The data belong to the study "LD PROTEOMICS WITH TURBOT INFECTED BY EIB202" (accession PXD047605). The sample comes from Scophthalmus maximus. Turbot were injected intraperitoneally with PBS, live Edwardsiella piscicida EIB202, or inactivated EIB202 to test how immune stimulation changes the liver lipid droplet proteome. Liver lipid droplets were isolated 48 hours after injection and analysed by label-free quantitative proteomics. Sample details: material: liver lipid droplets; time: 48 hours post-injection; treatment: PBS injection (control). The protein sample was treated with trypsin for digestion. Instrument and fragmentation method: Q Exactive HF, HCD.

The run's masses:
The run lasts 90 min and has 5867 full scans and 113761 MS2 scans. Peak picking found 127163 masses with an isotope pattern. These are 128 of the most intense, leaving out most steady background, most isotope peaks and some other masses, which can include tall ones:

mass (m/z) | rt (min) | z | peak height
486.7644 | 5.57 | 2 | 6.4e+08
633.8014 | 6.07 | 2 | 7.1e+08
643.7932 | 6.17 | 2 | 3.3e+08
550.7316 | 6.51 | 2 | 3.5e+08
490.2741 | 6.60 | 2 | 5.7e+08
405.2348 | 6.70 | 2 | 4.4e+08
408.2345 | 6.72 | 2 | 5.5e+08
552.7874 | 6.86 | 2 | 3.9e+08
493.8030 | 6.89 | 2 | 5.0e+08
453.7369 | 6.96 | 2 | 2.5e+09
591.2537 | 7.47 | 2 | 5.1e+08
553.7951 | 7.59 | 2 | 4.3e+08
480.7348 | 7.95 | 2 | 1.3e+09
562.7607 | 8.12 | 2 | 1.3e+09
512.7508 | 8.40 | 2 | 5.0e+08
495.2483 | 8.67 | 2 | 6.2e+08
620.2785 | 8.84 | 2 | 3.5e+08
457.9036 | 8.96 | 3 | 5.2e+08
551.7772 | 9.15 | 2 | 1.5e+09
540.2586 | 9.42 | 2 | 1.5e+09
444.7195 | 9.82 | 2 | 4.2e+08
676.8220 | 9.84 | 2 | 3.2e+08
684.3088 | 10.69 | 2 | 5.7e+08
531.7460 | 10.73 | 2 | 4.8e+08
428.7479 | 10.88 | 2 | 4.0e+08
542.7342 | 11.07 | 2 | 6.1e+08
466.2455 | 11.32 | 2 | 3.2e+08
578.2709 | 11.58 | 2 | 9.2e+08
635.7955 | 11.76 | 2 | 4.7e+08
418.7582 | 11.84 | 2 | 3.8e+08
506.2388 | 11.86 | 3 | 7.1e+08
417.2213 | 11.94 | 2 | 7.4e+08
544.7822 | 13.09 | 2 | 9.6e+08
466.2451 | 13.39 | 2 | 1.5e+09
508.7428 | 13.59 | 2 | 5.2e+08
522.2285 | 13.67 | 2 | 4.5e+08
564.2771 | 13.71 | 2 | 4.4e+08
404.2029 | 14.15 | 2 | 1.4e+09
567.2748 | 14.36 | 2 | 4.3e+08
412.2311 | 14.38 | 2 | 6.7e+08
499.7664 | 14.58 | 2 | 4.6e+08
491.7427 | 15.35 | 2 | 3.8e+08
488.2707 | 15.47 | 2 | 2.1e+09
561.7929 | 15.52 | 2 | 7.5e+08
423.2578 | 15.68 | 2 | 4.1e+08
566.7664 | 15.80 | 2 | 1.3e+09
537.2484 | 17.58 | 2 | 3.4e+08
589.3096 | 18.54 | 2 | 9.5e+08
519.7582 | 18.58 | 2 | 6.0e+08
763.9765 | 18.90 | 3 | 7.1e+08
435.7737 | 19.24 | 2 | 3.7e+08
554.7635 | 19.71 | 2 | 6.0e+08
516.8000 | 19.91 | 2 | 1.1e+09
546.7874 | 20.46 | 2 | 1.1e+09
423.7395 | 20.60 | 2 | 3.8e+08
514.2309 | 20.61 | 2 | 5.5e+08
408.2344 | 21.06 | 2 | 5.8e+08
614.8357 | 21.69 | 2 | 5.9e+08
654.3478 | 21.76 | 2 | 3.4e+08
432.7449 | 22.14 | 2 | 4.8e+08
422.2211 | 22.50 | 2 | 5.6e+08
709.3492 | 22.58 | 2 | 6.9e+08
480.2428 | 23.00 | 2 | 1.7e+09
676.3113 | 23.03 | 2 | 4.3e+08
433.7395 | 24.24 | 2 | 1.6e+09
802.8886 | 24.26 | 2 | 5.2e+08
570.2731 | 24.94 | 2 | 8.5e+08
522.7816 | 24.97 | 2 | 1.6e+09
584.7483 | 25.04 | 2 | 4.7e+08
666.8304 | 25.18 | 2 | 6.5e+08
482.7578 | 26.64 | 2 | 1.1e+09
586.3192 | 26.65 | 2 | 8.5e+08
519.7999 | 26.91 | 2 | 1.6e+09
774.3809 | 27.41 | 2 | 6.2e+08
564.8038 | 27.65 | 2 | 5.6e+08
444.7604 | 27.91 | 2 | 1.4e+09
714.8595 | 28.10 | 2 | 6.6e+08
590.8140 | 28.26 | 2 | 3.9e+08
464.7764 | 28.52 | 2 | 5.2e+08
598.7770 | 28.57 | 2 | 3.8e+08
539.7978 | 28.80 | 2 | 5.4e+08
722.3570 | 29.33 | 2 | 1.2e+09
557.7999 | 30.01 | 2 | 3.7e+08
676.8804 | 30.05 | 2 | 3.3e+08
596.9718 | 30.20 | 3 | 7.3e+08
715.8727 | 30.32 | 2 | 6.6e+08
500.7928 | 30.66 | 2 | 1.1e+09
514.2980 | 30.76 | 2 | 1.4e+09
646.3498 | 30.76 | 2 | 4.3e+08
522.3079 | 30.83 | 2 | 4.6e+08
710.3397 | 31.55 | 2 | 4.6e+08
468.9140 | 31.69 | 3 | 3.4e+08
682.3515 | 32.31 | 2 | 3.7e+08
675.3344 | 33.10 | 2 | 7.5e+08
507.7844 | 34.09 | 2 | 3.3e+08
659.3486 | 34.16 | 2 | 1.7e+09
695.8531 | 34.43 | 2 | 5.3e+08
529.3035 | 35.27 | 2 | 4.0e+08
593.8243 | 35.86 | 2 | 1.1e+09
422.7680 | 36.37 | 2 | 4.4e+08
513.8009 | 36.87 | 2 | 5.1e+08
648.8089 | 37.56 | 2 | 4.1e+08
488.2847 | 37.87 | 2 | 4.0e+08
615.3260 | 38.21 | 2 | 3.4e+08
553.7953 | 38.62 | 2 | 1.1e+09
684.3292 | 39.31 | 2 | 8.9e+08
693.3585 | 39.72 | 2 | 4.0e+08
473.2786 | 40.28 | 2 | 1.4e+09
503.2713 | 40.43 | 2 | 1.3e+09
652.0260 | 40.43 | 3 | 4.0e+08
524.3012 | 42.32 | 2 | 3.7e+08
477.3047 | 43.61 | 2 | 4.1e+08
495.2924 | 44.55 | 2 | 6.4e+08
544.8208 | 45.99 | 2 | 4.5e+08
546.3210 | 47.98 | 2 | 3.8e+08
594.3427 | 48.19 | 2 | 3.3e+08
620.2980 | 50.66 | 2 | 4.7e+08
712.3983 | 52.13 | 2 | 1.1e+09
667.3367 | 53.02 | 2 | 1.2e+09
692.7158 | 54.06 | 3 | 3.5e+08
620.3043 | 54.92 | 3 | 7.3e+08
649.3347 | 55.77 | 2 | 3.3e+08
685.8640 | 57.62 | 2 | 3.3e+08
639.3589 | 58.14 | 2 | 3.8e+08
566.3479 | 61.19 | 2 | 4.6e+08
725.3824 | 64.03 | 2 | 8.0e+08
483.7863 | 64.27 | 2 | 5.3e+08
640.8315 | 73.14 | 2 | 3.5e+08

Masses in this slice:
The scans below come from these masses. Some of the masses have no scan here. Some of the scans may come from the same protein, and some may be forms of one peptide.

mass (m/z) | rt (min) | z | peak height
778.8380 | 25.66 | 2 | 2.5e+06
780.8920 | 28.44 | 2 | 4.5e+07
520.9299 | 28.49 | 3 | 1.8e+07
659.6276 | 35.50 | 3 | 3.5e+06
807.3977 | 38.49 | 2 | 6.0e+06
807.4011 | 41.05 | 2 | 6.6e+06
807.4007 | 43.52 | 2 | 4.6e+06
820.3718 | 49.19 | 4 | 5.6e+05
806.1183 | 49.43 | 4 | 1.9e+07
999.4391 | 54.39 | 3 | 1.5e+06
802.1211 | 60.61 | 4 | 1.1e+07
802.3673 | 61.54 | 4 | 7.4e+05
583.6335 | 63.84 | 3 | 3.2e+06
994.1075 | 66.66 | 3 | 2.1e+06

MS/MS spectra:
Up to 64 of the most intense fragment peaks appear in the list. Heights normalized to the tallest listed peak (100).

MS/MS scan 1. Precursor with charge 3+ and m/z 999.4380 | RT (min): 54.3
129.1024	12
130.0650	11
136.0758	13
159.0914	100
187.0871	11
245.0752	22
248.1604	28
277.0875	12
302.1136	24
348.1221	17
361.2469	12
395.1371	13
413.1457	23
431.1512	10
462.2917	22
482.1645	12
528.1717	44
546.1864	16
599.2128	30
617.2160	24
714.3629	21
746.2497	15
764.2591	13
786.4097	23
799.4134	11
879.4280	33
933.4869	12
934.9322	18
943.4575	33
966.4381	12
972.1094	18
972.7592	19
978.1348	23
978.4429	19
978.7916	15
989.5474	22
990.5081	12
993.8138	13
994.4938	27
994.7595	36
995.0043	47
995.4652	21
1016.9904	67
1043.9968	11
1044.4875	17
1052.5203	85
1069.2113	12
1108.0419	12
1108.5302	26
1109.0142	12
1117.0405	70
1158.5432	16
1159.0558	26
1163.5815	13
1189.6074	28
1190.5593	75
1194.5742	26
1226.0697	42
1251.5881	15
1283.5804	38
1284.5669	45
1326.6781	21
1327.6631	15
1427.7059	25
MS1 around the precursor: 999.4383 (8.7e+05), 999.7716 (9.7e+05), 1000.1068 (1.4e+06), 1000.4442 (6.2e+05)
Assignment: EDWDAM(+15.99)EAFQC(+57.02)AVTHAEGNQEVTITK (99%)
Fragment annotation: 159.0914 imm(W), 1052.5203 y19++, 1190.5593 y21++, 1117.0405 y20++, 1016.9904 y18++, 528.1717 b4-H2O, 1226.0697 y22++, 1283.5804 y23++, 879.4280 y16++, 943.4575 y17++, 599.2128 b5-H2O, 1189.6074 y11, 248.1604 y2, 1108.5302 y20-NH3++, 1427.7059 y13, 617.2160 b5, 302.1136 internal DW, 413.1457 b3-H2O, 462.2917 y4, 245.0752 b2, 1326.6781 y12, 714.3629 y13++, 934.9322 y17-NH3++, 348.1221 internal AM(+15.99)E, 546.1864 b4, 1158.5432 y21-CH4SO++, 746.2497 b6-H2O, 1251.5881 y23-CH4SO++, 764.2591 b6, 277.0875 internal M(+15.99)E, 129.1024 y1-H2O, 1108.0419 y20-H2O++, 361.2469 y3, 799.4134 y15++, 1043.9968 y19-NH3++, 431.1512 b3

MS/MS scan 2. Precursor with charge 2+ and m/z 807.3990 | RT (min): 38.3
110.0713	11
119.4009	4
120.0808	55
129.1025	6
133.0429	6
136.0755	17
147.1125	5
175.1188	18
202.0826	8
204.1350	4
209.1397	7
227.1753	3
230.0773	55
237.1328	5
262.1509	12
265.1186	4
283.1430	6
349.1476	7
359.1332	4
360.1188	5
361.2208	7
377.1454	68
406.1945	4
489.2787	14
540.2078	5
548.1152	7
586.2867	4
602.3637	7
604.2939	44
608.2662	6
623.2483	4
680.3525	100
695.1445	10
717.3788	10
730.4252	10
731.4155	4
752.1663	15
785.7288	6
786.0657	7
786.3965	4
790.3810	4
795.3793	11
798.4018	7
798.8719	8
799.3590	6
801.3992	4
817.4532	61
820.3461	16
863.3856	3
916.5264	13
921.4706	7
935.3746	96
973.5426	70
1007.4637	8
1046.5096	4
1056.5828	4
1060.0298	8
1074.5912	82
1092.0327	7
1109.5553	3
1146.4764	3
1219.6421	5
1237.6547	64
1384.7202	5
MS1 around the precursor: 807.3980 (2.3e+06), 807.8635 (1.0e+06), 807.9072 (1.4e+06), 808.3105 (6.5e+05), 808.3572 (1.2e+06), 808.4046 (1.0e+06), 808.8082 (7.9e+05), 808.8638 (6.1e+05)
Assignment: NN(+0.98)FYTGVSQIQVSR (70%); else N(+0.98)NFYTGVSQIQVSR (25%)
Too few site-determining ions to place the modification firmly.
Fragment annotation for the first candidate: 1074.5912 y10, 973.5426 y9, 377.1454 b3, 1237.6547 y11, 817.4532 y7, 120.0808 imm(F), 230.0773 b2, 175.1188 y1, 136.0755 imm(Y), 489.2787 y4, 916.5264 y8, 262.1509 y2, 730.4252 y6, 202.0826 a2, 602.3637 y5, 349.1476 a3, 361.2208 y3, 798.4018 parent-H2O++, 360.1188 b3-NH3, 1384.7202 y12, 540.2078 b4, 1219.6421 y11-H2O, 359.1332 b3-H2O, 1056.5828 y10-H2O, 265.1186 internal YT, 623.2483 b5-H2O

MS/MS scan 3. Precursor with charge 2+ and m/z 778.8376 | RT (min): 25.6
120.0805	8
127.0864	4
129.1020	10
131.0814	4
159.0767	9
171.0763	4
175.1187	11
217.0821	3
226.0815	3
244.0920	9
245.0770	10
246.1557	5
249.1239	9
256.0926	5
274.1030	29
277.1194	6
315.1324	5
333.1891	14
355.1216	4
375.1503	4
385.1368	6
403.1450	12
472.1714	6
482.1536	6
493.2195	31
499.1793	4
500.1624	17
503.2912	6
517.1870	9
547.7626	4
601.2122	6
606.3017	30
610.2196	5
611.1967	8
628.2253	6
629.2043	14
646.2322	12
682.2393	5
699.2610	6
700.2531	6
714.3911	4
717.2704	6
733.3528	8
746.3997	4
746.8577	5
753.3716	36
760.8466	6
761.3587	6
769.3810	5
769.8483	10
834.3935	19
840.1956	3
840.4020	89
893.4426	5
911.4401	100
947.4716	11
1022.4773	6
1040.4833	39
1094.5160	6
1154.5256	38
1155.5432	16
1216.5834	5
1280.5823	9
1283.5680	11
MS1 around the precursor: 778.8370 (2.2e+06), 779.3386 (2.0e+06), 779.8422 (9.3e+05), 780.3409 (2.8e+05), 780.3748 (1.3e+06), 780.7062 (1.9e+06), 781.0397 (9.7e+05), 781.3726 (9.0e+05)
Assignment: TGDENEASFLC(+57.02)SAR (99%)
Fragment annotation: 911.4401 y8, 840.4020 y7, 1040.4833 y9, 1154.5256 y10, 753.3716 y6, 493.2195 y4, 606.3017 y5, 274.1030 b3, 500.1624 b5-NH3, 629.2043 b6-NH3, 333.1891 y3, 403.1450 b4, 646.2322 b6, 1283.5680 y11, 175.1187 y1, 245.0770 internal DE, 159.0767 b2, 244.0920 internal EN, 517.1870 b5, 120.0805 imm(F), 385.1368 b4-H2O, 699.2610 b7-H2O, 1022.4773 y9-H2O, 717.2704 b7, 628.2253 b6-H2O, 256.0926 b3-H2O, 315.1324 internal NEA, 246.1557 y2, 499.1793 b5-H2O, 375.1503 a4, 131.0814 a2, 217.0821 internal DE-CO, 226.0815 internal EN-H2O

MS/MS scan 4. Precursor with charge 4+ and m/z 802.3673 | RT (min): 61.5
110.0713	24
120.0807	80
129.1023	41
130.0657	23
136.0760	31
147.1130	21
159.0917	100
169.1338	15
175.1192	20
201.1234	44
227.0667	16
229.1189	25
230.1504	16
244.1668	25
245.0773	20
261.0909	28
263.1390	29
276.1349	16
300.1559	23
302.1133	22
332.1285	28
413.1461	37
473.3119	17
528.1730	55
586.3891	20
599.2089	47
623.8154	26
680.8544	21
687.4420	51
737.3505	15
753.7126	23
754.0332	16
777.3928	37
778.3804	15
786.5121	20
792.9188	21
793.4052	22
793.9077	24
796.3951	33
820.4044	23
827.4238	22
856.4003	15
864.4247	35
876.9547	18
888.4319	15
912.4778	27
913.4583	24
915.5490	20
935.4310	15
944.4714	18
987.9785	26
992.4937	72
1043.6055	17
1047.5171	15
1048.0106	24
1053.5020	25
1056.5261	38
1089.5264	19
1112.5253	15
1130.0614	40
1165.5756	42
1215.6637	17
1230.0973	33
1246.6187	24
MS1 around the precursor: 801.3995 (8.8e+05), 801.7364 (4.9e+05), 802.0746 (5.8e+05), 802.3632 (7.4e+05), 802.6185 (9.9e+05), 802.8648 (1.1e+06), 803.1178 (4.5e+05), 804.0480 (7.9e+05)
Assignment: EDWDAMEAFQC(+57.02)AVTHAEGN(+0.98)QEVTITKPK (95%)
Fragment annotation: 159.0917 imm(W), 120.0807 imm(F), 992.4937 y18++, 528.1730 b4-H2O, 687.4420 y6, 599.2089 b5-H2O, 201.1234 internal VT, 1165.5756 y21++, 129.1023 y1-H2O, 1130.0614 y20++, 1056.5261 y19++, 413.1461 b3-H2O, 777.3928 y21+++, 1230.0973 y22++, 261.0909 internal ME, 332.1285 internal AME, 912.4778 y17++, 244.1668 y2, 229.1189 internal EV, 110.0713 imm(H), 1048.0106 y19-NH3++, 753.7126 y20+++, 820.4044 y22+++, 302.1133 internal DW, 827.4238 y15++, 147.1130 y1, 915.5490 y8, 786.5121 y7, 586.3891 y5, 245.0773 b2, 876.9547 y16++, 1215.6637 y11, 1043.6055 y9, 473.3119 y4, 227.0667 b2-H2O, 230.1504 internal TK, 276.1349 internal FQ, 1047.5171 y19-H2O++

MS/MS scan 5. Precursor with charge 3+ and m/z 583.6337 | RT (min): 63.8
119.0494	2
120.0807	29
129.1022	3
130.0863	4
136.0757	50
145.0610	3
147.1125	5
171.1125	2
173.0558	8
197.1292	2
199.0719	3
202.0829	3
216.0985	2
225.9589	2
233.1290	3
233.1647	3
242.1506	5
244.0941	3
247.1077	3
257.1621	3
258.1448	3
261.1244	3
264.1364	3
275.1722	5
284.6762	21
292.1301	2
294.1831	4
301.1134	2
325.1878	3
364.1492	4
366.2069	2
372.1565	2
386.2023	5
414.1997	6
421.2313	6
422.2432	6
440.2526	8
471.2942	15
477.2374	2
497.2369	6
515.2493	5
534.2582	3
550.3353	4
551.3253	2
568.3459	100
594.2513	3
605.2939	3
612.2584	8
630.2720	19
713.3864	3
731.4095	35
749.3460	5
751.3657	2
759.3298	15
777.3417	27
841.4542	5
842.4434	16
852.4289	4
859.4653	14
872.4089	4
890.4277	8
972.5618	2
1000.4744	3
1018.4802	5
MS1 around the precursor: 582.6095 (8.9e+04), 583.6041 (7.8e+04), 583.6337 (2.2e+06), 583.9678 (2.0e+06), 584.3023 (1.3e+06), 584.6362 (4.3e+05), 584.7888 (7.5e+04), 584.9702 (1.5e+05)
Assignment: N(+0.98)GAGLTDFIQYPPVQK (99%)
Fragment annotation: 568.3459 y5, 136.0757 imm(Y), 731.4095 y6, 120.0807 imm(F), 777.3417 b8, 284.6762 y5++, 630.2720 b7, 842.4434 y7-NH3, 471.2942 y4, 759.3298 b8-H2O, 859.4653 y7, 612.2584 b7-H2O, 890.4277 b9, 173.0558 b2, 414.1997 b5, 497.2369 b6-H2O, 422.2432 internal PPVQ, 147.1125 y1, 275.1722 y2, 386.2023 a5, 515.2493 b6, 749.3460 a8, 1018.4802 b10, 242.1506 internal IQ, 130.0863 y1-NH3, 294.1831 internal PPV, 872.4089 b9-H2O, 364.1492 internal TDF, 258.1448 y2-NH3, 325.1878 internal PVQ, 264.1364 internal QY-CO, 233.1290 internal YP-CO, 244.0941 b3, 145.0610 a2, 1000.4744 b10-H2O, 129.1022 y1-H2O, 257.1621 y2-H2O, 261.1244 internal YP, 551.3253 y5-NH3, 366.2069 y6++, 216.0985 a3, 477.2374 internal LTDF, 972.5618 y8, 292.1301 internal QY, 301.1134 b4, 171.1125 internal GL, 197.1292 internal PV

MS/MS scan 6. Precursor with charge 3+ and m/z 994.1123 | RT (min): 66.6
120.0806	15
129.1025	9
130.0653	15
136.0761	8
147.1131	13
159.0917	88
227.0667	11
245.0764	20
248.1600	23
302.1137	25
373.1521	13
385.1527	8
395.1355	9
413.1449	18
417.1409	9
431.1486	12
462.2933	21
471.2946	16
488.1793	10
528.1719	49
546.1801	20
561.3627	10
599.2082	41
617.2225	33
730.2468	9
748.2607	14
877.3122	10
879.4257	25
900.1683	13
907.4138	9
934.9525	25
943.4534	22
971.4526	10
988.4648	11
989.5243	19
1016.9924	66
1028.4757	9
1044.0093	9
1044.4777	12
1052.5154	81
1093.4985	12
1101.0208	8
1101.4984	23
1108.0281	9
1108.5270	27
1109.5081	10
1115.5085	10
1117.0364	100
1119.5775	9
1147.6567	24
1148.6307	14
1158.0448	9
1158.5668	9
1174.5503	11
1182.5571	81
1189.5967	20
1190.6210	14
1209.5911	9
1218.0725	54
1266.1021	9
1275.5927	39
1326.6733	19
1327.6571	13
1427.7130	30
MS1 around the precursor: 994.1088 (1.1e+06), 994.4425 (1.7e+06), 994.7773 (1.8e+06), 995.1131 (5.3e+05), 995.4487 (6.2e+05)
Compared with scan 1, the neutral mass is about 15.98 Da lighter. Shared peaks include scan 1's y11, y12, y13, y16++, y17++, y18++, y19++ and y20++. Moved by the same mass, divided by the ion's charge: scan 1's y21++ to 1182.5571, y22++ to 1218.0725, y23++ to 1275.5927.
Assignment: EDWDAMEAFQC(+57.02)AVTHAEGNQEVTITK (99%)
Fragment annotation: 1117.0364 y20++, 159.0917 imm(W), 1182.5571 y21++, 1052.5154 y19++, 1016.9924 y18++, 1218.0725 y22++, 528.1719 b4-H2O, 599.2082 b5-H2O, 1275.5927 y23++, 617.2225 b5, 1427.7130 y13, 1108.5270 y20-NH3++, 934.9525 y17-NH3++, 879.4257 y16++, 302.1137 internal DW, 248.1600 y2, 943.4534 y17++, 462.2933 y4, 1189.5967 y11, 546.1801 b4, 245.0764 b2, 1326.6733 y12, 989.5243 y9, 413.1449 b3-H2O, 120.0806 imm(F), 748.2607 b6, 373.1521 internal WDA, 147.1131 y1, 431.1486 b3, 227.0667 b2-H2O, 877.3122 b7, 561.3627 y5, 488.1793 internal DWDA, 1108.0281 y20-H2O++, 1044.0093 y19-NH3++, 129.1025 y1-H2O, 417.1409 internal DWD, 730.2468 b6-H2O

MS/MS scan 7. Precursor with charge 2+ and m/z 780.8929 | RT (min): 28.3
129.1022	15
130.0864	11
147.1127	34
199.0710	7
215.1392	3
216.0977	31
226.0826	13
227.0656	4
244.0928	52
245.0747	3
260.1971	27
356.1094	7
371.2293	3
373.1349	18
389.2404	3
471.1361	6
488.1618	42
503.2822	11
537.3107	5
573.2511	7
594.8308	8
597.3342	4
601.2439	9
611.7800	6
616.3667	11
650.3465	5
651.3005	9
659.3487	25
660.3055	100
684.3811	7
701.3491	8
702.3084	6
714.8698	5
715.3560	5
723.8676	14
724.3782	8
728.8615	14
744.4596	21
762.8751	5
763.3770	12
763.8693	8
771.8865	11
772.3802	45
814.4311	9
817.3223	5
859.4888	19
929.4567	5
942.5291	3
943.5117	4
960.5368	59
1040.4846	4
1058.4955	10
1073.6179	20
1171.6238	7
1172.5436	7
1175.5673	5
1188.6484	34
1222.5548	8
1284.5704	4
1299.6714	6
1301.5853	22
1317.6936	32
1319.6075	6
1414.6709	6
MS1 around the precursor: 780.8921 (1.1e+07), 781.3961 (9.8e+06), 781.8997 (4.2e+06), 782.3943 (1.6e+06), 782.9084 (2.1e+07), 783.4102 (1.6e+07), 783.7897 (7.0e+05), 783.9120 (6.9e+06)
Assignment: NEEDITDKLNEIK (99%)
Fragment annotation: 960.5368 y8, 244.0928 b2, 772.3802 parent-NH3++, 488.1618 b4, 1188.6484 y10, 147.1127 y1, 1317.6936 y11, 216.0977 a2, 260.1971 y2, 659.3487 y11++, 1301.5853 b11, 744.4596 y6, 1073.6179 y9, 859.4888 y7, 373.1349 b3, 129.1022 y1-H2O, 723.8676 y12++, 226.0826 b2-H2O, 503.2822 y4, 616.3667 y5, 130.0864 y1-NH3, 771.8865 parent-H2O++, 1058.4955 b9, 601.2439 b5, 651.3005 b11++, 594.8308 y10++, 573.2511 a5, 1172.5436 b10, 1171.6238 y10-NH3, 356.1094 b3-NH3, 1299.6714 y11-H2O, 1414.6709 b12, 471.1361 b4-NH3, 537.3107 y9++, 714.8698 y12-H2O++, 715.3560 y12-NH3++, 650.3465 y11-H2O++, 817.3223 b7, 227.0656 b2-NH3, 1284.5704 b11-NH3, 943.5117 y8-NH3, 1040.4846 b9-H2O, 215.1392 internal IT, 942.5291 y8-H2O, 245.0747 internal ED, 371.2293 y3-H2O, 389.2404 y3

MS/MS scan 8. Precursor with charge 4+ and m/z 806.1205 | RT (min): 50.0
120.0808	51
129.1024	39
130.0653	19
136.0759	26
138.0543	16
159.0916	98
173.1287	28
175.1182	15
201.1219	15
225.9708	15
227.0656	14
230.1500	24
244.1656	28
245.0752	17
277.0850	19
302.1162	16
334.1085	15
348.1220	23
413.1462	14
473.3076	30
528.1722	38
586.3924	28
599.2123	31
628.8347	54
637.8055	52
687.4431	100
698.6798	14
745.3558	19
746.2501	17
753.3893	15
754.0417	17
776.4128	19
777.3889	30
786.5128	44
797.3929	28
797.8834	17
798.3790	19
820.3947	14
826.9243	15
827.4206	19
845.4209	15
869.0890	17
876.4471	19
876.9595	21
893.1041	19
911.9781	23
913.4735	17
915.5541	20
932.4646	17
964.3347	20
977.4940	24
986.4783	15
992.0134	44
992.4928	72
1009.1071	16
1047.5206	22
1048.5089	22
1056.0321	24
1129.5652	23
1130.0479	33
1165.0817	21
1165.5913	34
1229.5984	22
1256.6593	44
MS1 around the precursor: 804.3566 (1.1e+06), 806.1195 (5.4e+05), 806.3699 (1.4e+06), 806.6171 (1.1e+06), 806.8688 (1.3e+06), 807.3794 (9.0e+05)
Compared with scan 1, this peptide measures about 225.16 Da heavier. Shared peaks include that scan's b2. Shifted by that mass, divided by the ion's charge: that scan's y4 to 687.4431 (y6 here), y13++ to 826.9243 (y15++ here), y15++ to 911.9781 (y17++ here), y16++ to 992.0134 (y18++ here), y17++ to 1056.0321 (y19++ here).
Assignment: EDWDAM(+15.99)EAFQC(+57.02)AVTHAEGNQEVTITKPK (99%)
Fragment annotation: 687.4431 y6, 159.0916 imm(W), 120.0808 imm(F), 992.0134 y18++, 786.5128 y7, 129.1024 y1-H2O, 528.1722 b4-H2O, 1165.5913 y21++ 13C, 599.2123 b5-H2O, 473.3076 y4, 586.3924 y5, 244.1656 y2, 173.1287 internal VT-CO, 230.1500 internal TK, 1056.0321 y19++, 1129.5652 y20++, 911.9781 y17++, 348.1220 internal AM(+15.99)E, 1047.5206 y19-NH3++, 1229.5984 y22++, 1165.0817 y21++, 915.5541 y8, 964.3347 b8, 277.0850 internal M(+15.99)E, 776.4128 y14++, 827.4206 y15++ 13C, 869.0890 y23+++, 245.0752 b2, 746.2501 b6-H2O, 302.1162 internal DW, 334.1085 internal DAM(+15.99), 201.1219 internal VT, 753.3893 y20+++, 826.9243 y15++, 413.1462 b3-H2O, 227.0656 b2-H2O

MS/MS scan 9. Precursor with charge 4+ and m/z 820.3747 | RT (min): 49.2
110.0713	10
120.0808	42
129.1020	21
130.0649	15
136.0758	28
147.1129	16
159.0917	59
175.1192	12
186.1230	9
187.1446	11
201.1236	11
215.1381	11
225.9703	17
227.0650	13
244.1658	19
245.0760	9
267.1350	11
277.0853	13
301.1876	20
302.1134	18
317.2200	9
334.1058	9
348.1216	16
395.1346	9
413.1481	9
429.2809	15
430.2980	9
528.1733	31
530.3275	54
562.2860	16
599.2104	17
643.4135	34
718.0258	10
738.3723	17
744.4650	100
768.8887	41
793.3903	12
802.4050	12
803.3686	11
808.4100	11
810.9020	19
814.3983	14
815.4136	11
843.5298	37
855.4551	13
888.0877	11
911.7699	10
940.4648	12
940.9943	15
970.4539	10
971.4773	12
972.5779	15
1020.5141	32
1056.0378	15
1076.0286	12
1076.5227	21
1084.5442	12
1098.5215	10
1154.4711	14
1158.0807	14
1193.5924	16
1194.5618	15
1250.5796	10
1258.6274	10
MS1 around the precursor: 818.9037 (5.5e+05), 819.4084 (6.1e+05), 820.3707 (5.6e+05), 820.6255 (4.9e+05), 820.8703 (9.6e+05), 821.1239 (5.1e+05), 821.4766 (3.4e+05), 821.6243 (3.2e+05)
Compared with scan 8, the neutral mass is about 57.02 Da heavier. Shared peaks include scan 8's b2 and y2. Shifted by that mass: scan 8's y4 to 530.3275, y5 to 643.4135, y6 to 744.4650, y7 to 843.5298, y8 to 972.5779.
Assignment: EDWDAM(+15.99)EAFQC(+57.02)AVTHAEGNQEVTITK(+57.02)PK (70%)
Fragment annotation: 744.4650 y6, 159.0917 imm(W), 530.3275 y4, 120.0808 imm(F), 843.5298 y7, 643.4135 y5, 1020.5141 y18++, 528.1733 b4-H2O, 129.1020 y1-H2O, 1076.5227 y19-NH3++ 13C, 244.1658 y2, 302.1134 internal DW, 599.2104 b5-H2O, 348.1216 internal AM(+15.99)E, 1193.5924 y21++, 147.1129 y1, 429.2809 y3, 972.5779 y8, 1158.0807 y20++, 277.0853 internal M(+15.99)E, 227.0650 b2-H2O, 855.4551 y15++, 1084.5442 y19++, 1076.0286 y19-NH3++, 187.1446 internal TI-CO, 888.0877 y23+++, 215.1381 internal TI, 201.1236 internal VT, 911.7699 y24+++, 110.0713 imm(H), 413.1481 b3-H2O, 245.0760 b2, 334.1058 internal DAM(+15.99)

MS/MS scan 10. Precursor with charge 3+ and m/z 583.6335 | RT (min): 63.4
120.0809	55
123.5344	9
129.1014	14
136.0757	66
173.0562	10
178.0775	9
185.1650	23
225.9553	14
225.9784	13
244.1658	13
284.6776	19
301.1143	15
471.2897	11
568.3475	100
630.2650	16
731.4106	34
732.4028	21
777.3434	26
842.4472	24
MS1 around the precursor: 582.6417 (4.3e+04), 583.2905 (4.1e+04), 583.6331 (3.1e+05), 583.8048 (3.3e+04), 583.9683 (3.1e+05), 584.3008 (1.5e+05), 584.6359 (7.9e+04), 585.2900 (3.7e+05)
The same precursor as scan 5 and at about the same time. Recurring here: that scan's b2, b4, b8, y4, y5, y5++ and y6.
Assignment: N(+0.98)GAGLTDFIQYPPVQK (90%)
Fragment annotation: 568.3475 y5, 136.0757 imm(Y), 120.0809 imm(F), 731.4106 y6, 777.3434 b8, 842.4472 y7-NH3, 284.6776 y5++, 301.1143 b4, 129.1014 y1-H2O, 471.2897 y4, 173.0562 b2

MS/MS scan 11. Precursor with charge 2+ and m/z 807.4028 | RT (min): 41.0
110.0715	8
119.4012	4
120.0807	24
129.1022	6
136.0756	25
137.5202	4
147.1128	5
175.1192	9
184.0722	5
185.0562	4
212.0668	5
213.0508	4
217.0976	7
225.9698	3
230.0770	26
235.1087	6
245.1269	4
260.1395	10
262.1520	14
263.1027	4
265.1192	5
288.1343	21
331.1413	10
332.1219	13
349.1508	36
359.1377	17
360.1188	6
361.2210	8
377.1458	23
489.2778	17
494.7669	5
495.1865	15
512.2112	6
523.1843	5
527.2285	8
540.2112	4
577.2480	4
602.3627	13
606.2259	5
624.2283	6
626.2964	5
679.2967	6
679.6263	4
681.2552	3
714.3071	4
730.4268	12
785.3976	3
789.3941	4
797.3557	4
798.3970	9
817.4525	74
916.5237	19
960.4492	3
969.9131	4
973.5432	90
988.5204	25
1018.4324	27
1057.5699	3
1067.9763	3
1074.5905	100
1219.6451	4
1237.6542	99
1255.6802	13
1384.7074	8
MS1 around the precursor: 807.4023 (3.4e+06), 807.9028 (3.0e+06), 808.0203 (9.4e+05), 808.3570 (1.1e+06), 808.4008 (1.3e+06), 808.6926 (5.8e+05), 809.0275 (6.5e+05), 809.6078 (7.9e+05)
Assignment: NN(+0.98)FYTGVSQIQVSR (95%); else N(+0.98)NFYTGVSQIQVSR (5%)
Too few site-determining ions to place the modification firmly.
Fragment annotation for the first candidate: 1074.5905 y10, 1237.6542 y11, 973.5432 y9, 817.4525 y7, 349.1508 a3, 230.0770 b2, 136.0756 imm(Y), 120.0807 imm(F), 377.1458 b3, 916.5237 y8, 359.1377 b3-H2O, 489.2778 y4, 262.1520 y2, 602.3627 y5, 730.4268 y6, 175.1192 y1, 798.3970 parent-H2O++, 361.2210 y3, 360.1188 b3-NH3, 235.1087 internal N(+0.98)F-CO, 624.2283 b5-NH3, 512.2112 a4, 523.1843 b4-NH3, 265.1192 internal YT, 212.0668 b2-H2O, 1219.6451 y11-H2O, 245.1269 y2-NH3, 213.0508 b2-NH3, 263.1027 internal N(+0.98)F, 540.2112 b4, 1057.5699 y10-NH3, 681.2552 b6-NH3

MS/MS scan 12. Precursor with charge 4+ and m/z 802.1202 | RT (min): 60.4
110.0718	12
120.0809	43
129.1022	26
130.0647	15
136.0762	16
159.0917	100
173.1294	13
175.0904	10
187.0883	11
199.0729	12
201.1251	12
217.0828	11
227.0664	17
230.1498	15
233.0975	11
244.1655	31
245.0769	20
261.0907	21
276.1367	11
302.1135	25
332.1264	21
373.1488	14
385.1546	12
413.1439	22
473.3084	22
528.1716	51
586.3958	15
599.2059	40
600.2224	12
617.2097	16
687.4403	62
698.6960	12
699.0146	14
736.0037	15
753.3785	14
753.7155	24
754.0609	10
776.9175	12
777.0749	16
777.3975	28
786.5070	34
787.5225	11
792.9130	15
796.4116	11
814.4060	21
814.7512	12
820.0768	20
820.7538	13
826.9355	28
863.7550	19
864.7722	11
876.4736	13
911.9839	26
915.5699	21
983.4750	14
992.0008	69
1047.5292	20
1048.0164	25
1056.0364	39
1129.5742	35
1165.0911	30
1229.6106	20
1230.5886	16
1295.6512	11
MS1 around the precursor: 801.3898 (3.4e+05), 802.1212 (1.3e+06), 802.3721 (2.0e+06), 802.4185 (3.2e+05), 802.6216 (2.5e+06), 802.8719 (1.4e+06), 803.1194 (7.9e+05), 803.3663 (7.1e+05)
Compared with scan 4, this peptide measures about 0.99 Da lighter. Shared peaks include scan 4's b2, y2, y4, y5, y6 and y7. Moved by the same mass, divided by the ion's charge: that scan's y15++ to 826.9355, y16++ to 876.4736, y17++ to 911.9839, y18++ to 992.0008, y19++ to 1056.0364.
Assignment: EDWDAMEAFQC(+57.02)AVTHAEGNQEVTITKPK (99%)
Fragment annotation: 159.0917 imm(W), 992.0008 y18++, 687.4403 y6, 528.1716 b4-H2O, 120.0809 imm(F), 599.2059 b5-H2O, 1056.0364 y19++, 1129.5742 y20++, 786.5070 y7, 244.1655 y2, 1165.0911 y21++, 826.9355 y15++, 129.1022 y1-H2O, 911.9839 y17++, 302.1135 internal DW, 753.7155 y20+++ 13C, 473.3084 y4, 413.1439 b3-H2O, 332.1264 internal AME, 261.0907 internal ME, 1047.5292 y19-NH3++, 245.0769 b2, 820.0768 y22+++, 1229.6106 y22++, 863.7550 y23+++, 227.0664 b2-H2O, 617.2097 b5, 586.3958 y5, 230.1498 internal TK, 373.1488 internal WDA, 983.4750 y18-NH3++, 753.3785 y20+++, 876.4736 y16++, 173.1294 internal VT-CO, 201.1251 internal VT, 110.0718 imm(H), 217.0828 a2, 276.1367 internal FQ, 233.0975 internal ME-CO

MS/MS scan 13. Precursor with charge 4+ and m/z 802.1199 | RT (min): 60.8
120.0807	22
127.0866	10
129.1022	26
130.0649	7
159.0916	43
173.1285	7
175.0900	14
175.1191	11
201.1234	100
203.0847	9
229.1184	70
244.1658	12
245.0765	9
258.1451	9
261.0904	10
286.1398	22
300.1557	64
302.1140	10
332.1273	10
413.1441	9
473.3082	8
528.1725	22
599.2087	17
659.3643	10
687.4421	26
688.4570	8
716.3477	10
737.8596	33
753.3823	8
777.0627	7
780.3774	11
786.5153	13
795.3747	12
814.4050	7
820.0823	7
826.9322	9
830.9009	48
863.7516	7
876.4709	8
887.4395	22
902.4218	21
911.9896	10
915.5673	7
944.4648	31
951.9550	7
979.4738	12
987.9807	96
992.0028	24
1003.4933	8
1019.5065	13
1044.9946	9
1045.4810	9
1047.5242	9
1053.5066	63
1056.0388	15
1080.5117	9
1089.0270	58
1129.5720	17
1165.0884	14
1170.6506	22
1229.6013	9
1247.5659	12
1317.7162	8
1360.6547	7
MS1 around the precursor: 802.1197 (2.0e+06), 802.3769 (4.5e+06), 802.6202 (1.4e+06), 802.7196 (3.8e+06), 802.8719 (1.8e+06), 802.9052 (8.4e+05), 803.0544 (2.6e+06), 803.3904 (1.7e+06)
The same precursor as scan 12 and at about the same time. The peaks in common include that scan's y18++, y19++, y20++, y20+++, y21++, y22++, y22+++ and y23+++.
Assignment: EDWDAMEAFQC(+57.02)AVTHAEGNQEVTITKPK (99%)
Fragment annotation: 159.0916 imm(W), 129.1022 y1-H2O, 687.4421 y6, 992.0028 y18++, 120.0807 imm(F), 528.1725 b4-H2O, 887.4395 y24+++, 1129.5720 y20++, 599.2087 b5-H2O, 1056.0388 y19++, 1165.0884 y21++, 786.5153 y7, 244.1658 y2, 911.9896 y17++, 332.1273 internal AME, 1047.5242 y19-NH3++, 413.1441 b3-H2O, 826.9322 y15++, 1229.6013 y22++, 245.0765 b2, 753.3823 y20+++, 473.3082 y4, 876.4709 y16++, 915.5673 y8, 863.7516 y23+++, 820.0823 y22+++, 777.0627 y21+++
Likely also present: DLAMSNLTQAIEDEQKEQWR (3+, m/z 802.38): 175.1191 y1, 229.1184 b2, 300.1557 b3, 1003.4933 y7, 1247.5659 y9, 1360.6547 y10

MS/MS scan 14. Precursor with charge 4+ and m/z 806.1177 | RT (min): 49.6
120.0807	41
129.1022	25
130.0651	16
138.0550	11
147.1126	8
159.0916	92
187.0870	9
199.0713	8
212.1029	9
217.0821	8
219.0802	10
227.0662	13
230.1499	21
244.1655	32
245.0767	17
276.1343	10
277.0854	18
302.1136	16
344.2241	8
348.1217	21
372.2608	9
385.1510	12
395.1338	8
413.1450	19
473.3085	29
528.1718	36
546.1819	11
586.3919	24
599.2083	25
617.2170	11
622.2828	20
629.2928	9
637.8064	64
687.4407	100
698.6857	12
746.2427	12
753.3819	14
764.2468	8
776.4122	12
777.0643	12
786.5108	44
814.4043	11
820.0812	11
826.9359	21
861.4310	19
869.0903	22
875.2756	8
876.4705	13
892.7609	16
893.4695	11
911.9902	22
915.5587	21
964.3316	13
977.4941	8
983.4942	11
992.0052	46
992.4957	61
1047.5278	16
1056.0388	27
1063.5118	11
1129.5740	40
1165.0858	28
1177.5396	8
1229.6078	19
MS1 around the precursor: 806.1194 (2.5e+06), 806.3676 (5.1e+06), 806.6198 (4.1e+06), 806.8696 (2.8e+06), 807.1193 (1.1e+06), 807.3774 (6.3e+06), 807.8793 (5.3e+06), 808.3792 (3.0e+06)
The same precursor as scan 8 and at about the same time. Recurring here: scan 8's y17++, y18++, y19++, y20++, y20+++, y21++, y22++ and y23+++.
Assignment: EDWDAM(+15.99)EAFQC(+57.02)AVTHAEGNQEVTITKPK (99%)
Fragment annotation: 687.4407 y6, 159.0916 imm(W), 992.0052 y18++, 786.5108 y7, 120.0807 imm(F), 1129.5740 y20++, 528.1718 b4-H2O, 244.1655 y2, 473.3085 y4, 1165.0858 y21++, 1056.0388 y19++, 599.2083 b5-H2O, 129.1022 y1-H2O, 586.3919 y5, 911.9902 y17++, 869.0903 y23+++, 230.1499 internal TK, 348.1217 internal AM(+15.99)E, 915.5587 y8, 826.9359 y15++, 1229.6078 y22++, 413.1450 b3-H2O, 277.0854 internal M(+15.99)E, 245.0767 b2, 302.1136 internal DW, 1047.5278 y19-NH3++, 892.7609 y24+++, 753.3819 y20+++, 227.0662 b2-H2O, 876.4705 y16++, 964.3316 b8, 776.4122 y14++, 777.0643 y21+++, 746.2427 b6-H2O, 546.1819 b4, 820.0812 y22+++, 617.2170 b5, 983.4942 y18-NH3++, 219.0802 internal AM(+15.99), 276.1343 internal FQ, 372.2608 y3, 764.2468 b6, 344.2241 y6++, 147.1126 y1, 217.0821 a2, 875.2756 b7-H2O

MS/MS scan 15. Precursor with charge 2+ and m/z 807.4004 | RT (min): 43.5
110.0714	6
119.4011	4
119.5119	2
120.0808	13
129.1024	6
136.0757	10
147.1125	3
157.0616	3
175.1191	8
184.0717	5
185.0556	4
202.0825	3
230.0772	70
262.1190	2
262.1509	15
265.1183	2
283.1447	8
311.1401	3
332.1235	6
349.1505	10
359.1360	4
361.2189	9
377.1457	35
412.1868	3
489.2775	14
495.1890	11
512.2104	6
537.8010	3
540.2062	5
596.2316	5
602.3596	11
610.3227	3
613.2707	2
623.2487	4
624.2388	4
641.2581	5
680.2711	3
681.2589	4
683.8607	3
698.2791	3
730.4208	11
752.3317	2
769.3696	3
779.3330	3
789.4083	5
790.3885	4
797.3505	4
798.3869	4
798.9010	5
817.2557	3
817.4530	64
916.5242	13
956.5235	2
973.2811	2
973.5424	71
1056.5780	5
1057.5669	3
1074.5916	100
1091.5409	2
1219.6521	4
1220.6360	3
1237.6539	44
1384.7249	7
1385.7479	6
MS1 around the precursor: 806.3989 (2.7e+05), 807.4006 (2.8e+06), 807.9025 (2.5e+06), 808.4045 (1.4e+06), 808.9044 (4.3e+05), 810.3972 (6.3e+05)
Same precursor as scan 11, but 2 min later. A modification may sit on another residue here, which would move the fragments between the two sites. Recurring here: that scan's y4, y5, y6, y7, y8, y9, y10 and y11.
Assignment: N(+0.98)NFYTGVSQIQVSR (50%); else NN(+0.98)FYTGVSQIQVSR (50%)
Too few site-determining ions to place the modification firmly.
Fragment annotation for the first candidate: 1074.5916 y10, 973.5424 y9, 230.0772 b2, 817.4530 y7, 1237.6539 y11, 377.1457 b3, 262.1509 y2, 489.2775 y4, 916.5242 y8, 120.0808 imm(F), 602.3596 y5, 730.4208 y6, 349.1505 a3, 136.0757 imm(Y), 361.2189 y3, 283.1447 internal FY-CO, 175.1191 y1, 1384.7249 y12, 512.2104 a4, 540.2062 b4, 641.2581 b5, 1056.5780 y10-H2O, 798.3869 parent-H2O++, 359.1360 b3-H2O, 1219.6521 y11-H2O, 797.3505 b7, 623.2487 b5-H2O, 610.3227 y11-H2O++, 311.1401 internal FY, 1220.6360 y11-NH3, 202.0825 a2, 698.2791 b6, 680.2711 b6-H2O, 683.8607 y12-H2O++, 412.1868 internal FYT, 537.8010 y10++, 779.3330 b7-H2O, 1057.5669 y10-NH3, 262.1190 internal NF, 956.5235 y9-NH3, 265.1183 internal YT

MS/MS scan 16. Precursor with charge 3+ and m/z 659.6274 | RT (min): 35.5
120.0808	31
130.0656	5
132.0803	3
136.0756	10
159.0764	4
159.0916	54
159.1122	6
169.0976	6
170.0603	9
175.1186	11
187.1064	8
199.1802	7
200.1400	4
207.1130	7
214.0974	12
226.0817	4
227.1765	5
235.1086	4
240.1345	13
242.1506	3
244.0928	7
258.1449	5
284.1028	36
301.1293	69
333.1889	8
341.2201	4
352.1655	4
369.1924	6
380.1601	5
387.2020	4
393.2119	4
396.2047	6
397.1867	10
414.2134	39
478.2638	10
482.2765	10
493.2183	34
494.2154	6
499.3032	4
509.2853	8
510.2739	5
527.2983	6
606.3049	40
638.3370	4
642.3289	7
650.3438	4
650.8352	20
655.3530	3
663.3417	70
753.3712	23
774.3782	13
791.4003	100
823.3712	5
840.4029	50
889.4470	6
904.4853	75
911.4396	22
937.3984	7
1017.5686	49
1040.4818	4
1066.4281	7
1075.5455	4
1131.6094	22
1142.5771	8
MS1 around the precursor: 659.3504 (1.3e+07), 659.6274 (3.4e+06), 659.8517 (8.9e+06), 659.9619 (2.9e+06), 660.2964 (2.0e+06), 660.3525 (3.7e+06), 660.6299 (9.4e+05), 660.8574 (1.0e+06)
Compared with scan 3, this peptide measures about 420.20 Da heavier. The peaks in common include scan 3's y1, y3, y4, y5, y6, y7, y8 and y9. Shifted by that mass: that scan's b6 to 1066.4281 (b10 here).
Assignment: VSAYTGDENEASFLC(+57.02)SAR (99%)
Fragment annotation: 840.4029 y7, 606.3049 y5, 493.2183 y4, 120.0808 imm(F), 753.3712 y6, 911.4396 y8, 240.1345 b3-H2O, 175.1186 y1, 136.0756 imm(Y), 333.1889 y3, 187.1064 b2, 1066.4281 b10, 169.0976 b2-H2O, 159.1122 a2, 258.1449 b3, 823.3712 y7-NH3, 1040.4818 y9
Likely also present: WNLLQGQTTTR (2+, m/z 659.35): 301.1293 b2, 414.2134 b3, 478.2638 y4, 527.2983 b4, 655.3530 b5, 663.3417 y6, 791.4003 y7, 904.4853 y8, 1017.5686 y9, 1131.6094 y10

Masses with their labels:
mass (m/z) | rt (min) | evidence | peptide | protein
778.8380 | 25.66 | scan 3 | TGDENEASFLC(+57.02)SAR | Ig-like domain-containing protein (A0A8D3AFN8)
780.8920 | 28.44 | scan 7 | NEEDITDKLNEIK | Ig-like domain-containing protein (A0A8D3AFN8)
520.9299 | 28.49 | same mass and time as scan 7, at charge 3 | NEEDITDKLNEIK | Ig-like domain-containing protein (A0A8D3AFN8)
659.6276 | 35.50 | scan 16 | VSAYTGDENEASFLC(+57.02)SAR | Ig-like domain-containing protein (A0A8D3AFN8)
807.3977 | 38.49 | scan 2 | NN(+0.98)FYTGVSQIQVSR (site uncertain) | Ig-like domain-containing protein (A0A8D3AFN8)
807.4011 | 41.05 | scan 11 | NN(+0.98)FYTGVSQIQVSR (site uncertain) | Ig-like domain-containing protein (A0A8D3AFN8)
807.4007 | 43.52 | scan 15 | N(+0.98)NFYTGVSQIQVSR (site uncertain) | Ig-like domain-containing protein (A0A8D3AFN8)
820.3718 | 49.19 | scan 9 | EDWDAM(+15.99)EAFQC(+57.02)AVTHAEGNQEVTITK(+57.02)PK (uncertain) | Ig-like domain-containing protein (A0A8D3AFN8), if the peptide is right
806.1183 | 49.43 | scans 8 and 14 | EDWDAM(+15.99)EAFQC(+57.02)AVTHAEGNQEVTITKPK | Ig-like domain-containing protein (A0A8D3AFN8)
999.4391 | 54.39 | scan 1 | EDWDAM(+15.99)EAFQC(+57.02)AVTHAEGNQEVTITK | Ig-like domain-containing protein (A0A8D3AFN8)
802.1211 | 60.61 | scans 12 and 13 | EDWDAMEAFQC(+57.02)AVTHAEGNQEVTITKPK | Ig-like domain-containing protein (A0A8D3AFN8)
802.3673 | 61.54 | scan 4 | EDWDAMEAFQC(+57.02)AVTHAEGN(+0.98)QEVTITKPK | Ig-like domain-containing protein (A0A8D3AFN8)
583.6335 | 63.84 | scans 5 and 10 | N(+0.98)GAGLTDFIQYPPVQK | Ig-like domain-containing protein (A0A8D3AFN8)
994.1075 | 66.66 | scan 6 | EDWDAMEAFQC(+57.02)AVTHAEGNQEVTITK | Ig-like domain-containing protein (A0A8D3AFN8)

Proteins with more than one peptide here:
- Scans 1, 2, 3, 4, 5, 6, 7, 8, 10, 11, 12, 13, 14, 15 and 16: 7 peptides of Ig-like domain-containing protein (A0A8D3AFN8). These scans cover residues 177-234, 244-261 and 275-287 of its 583 residues. Scan 9 may belong here too.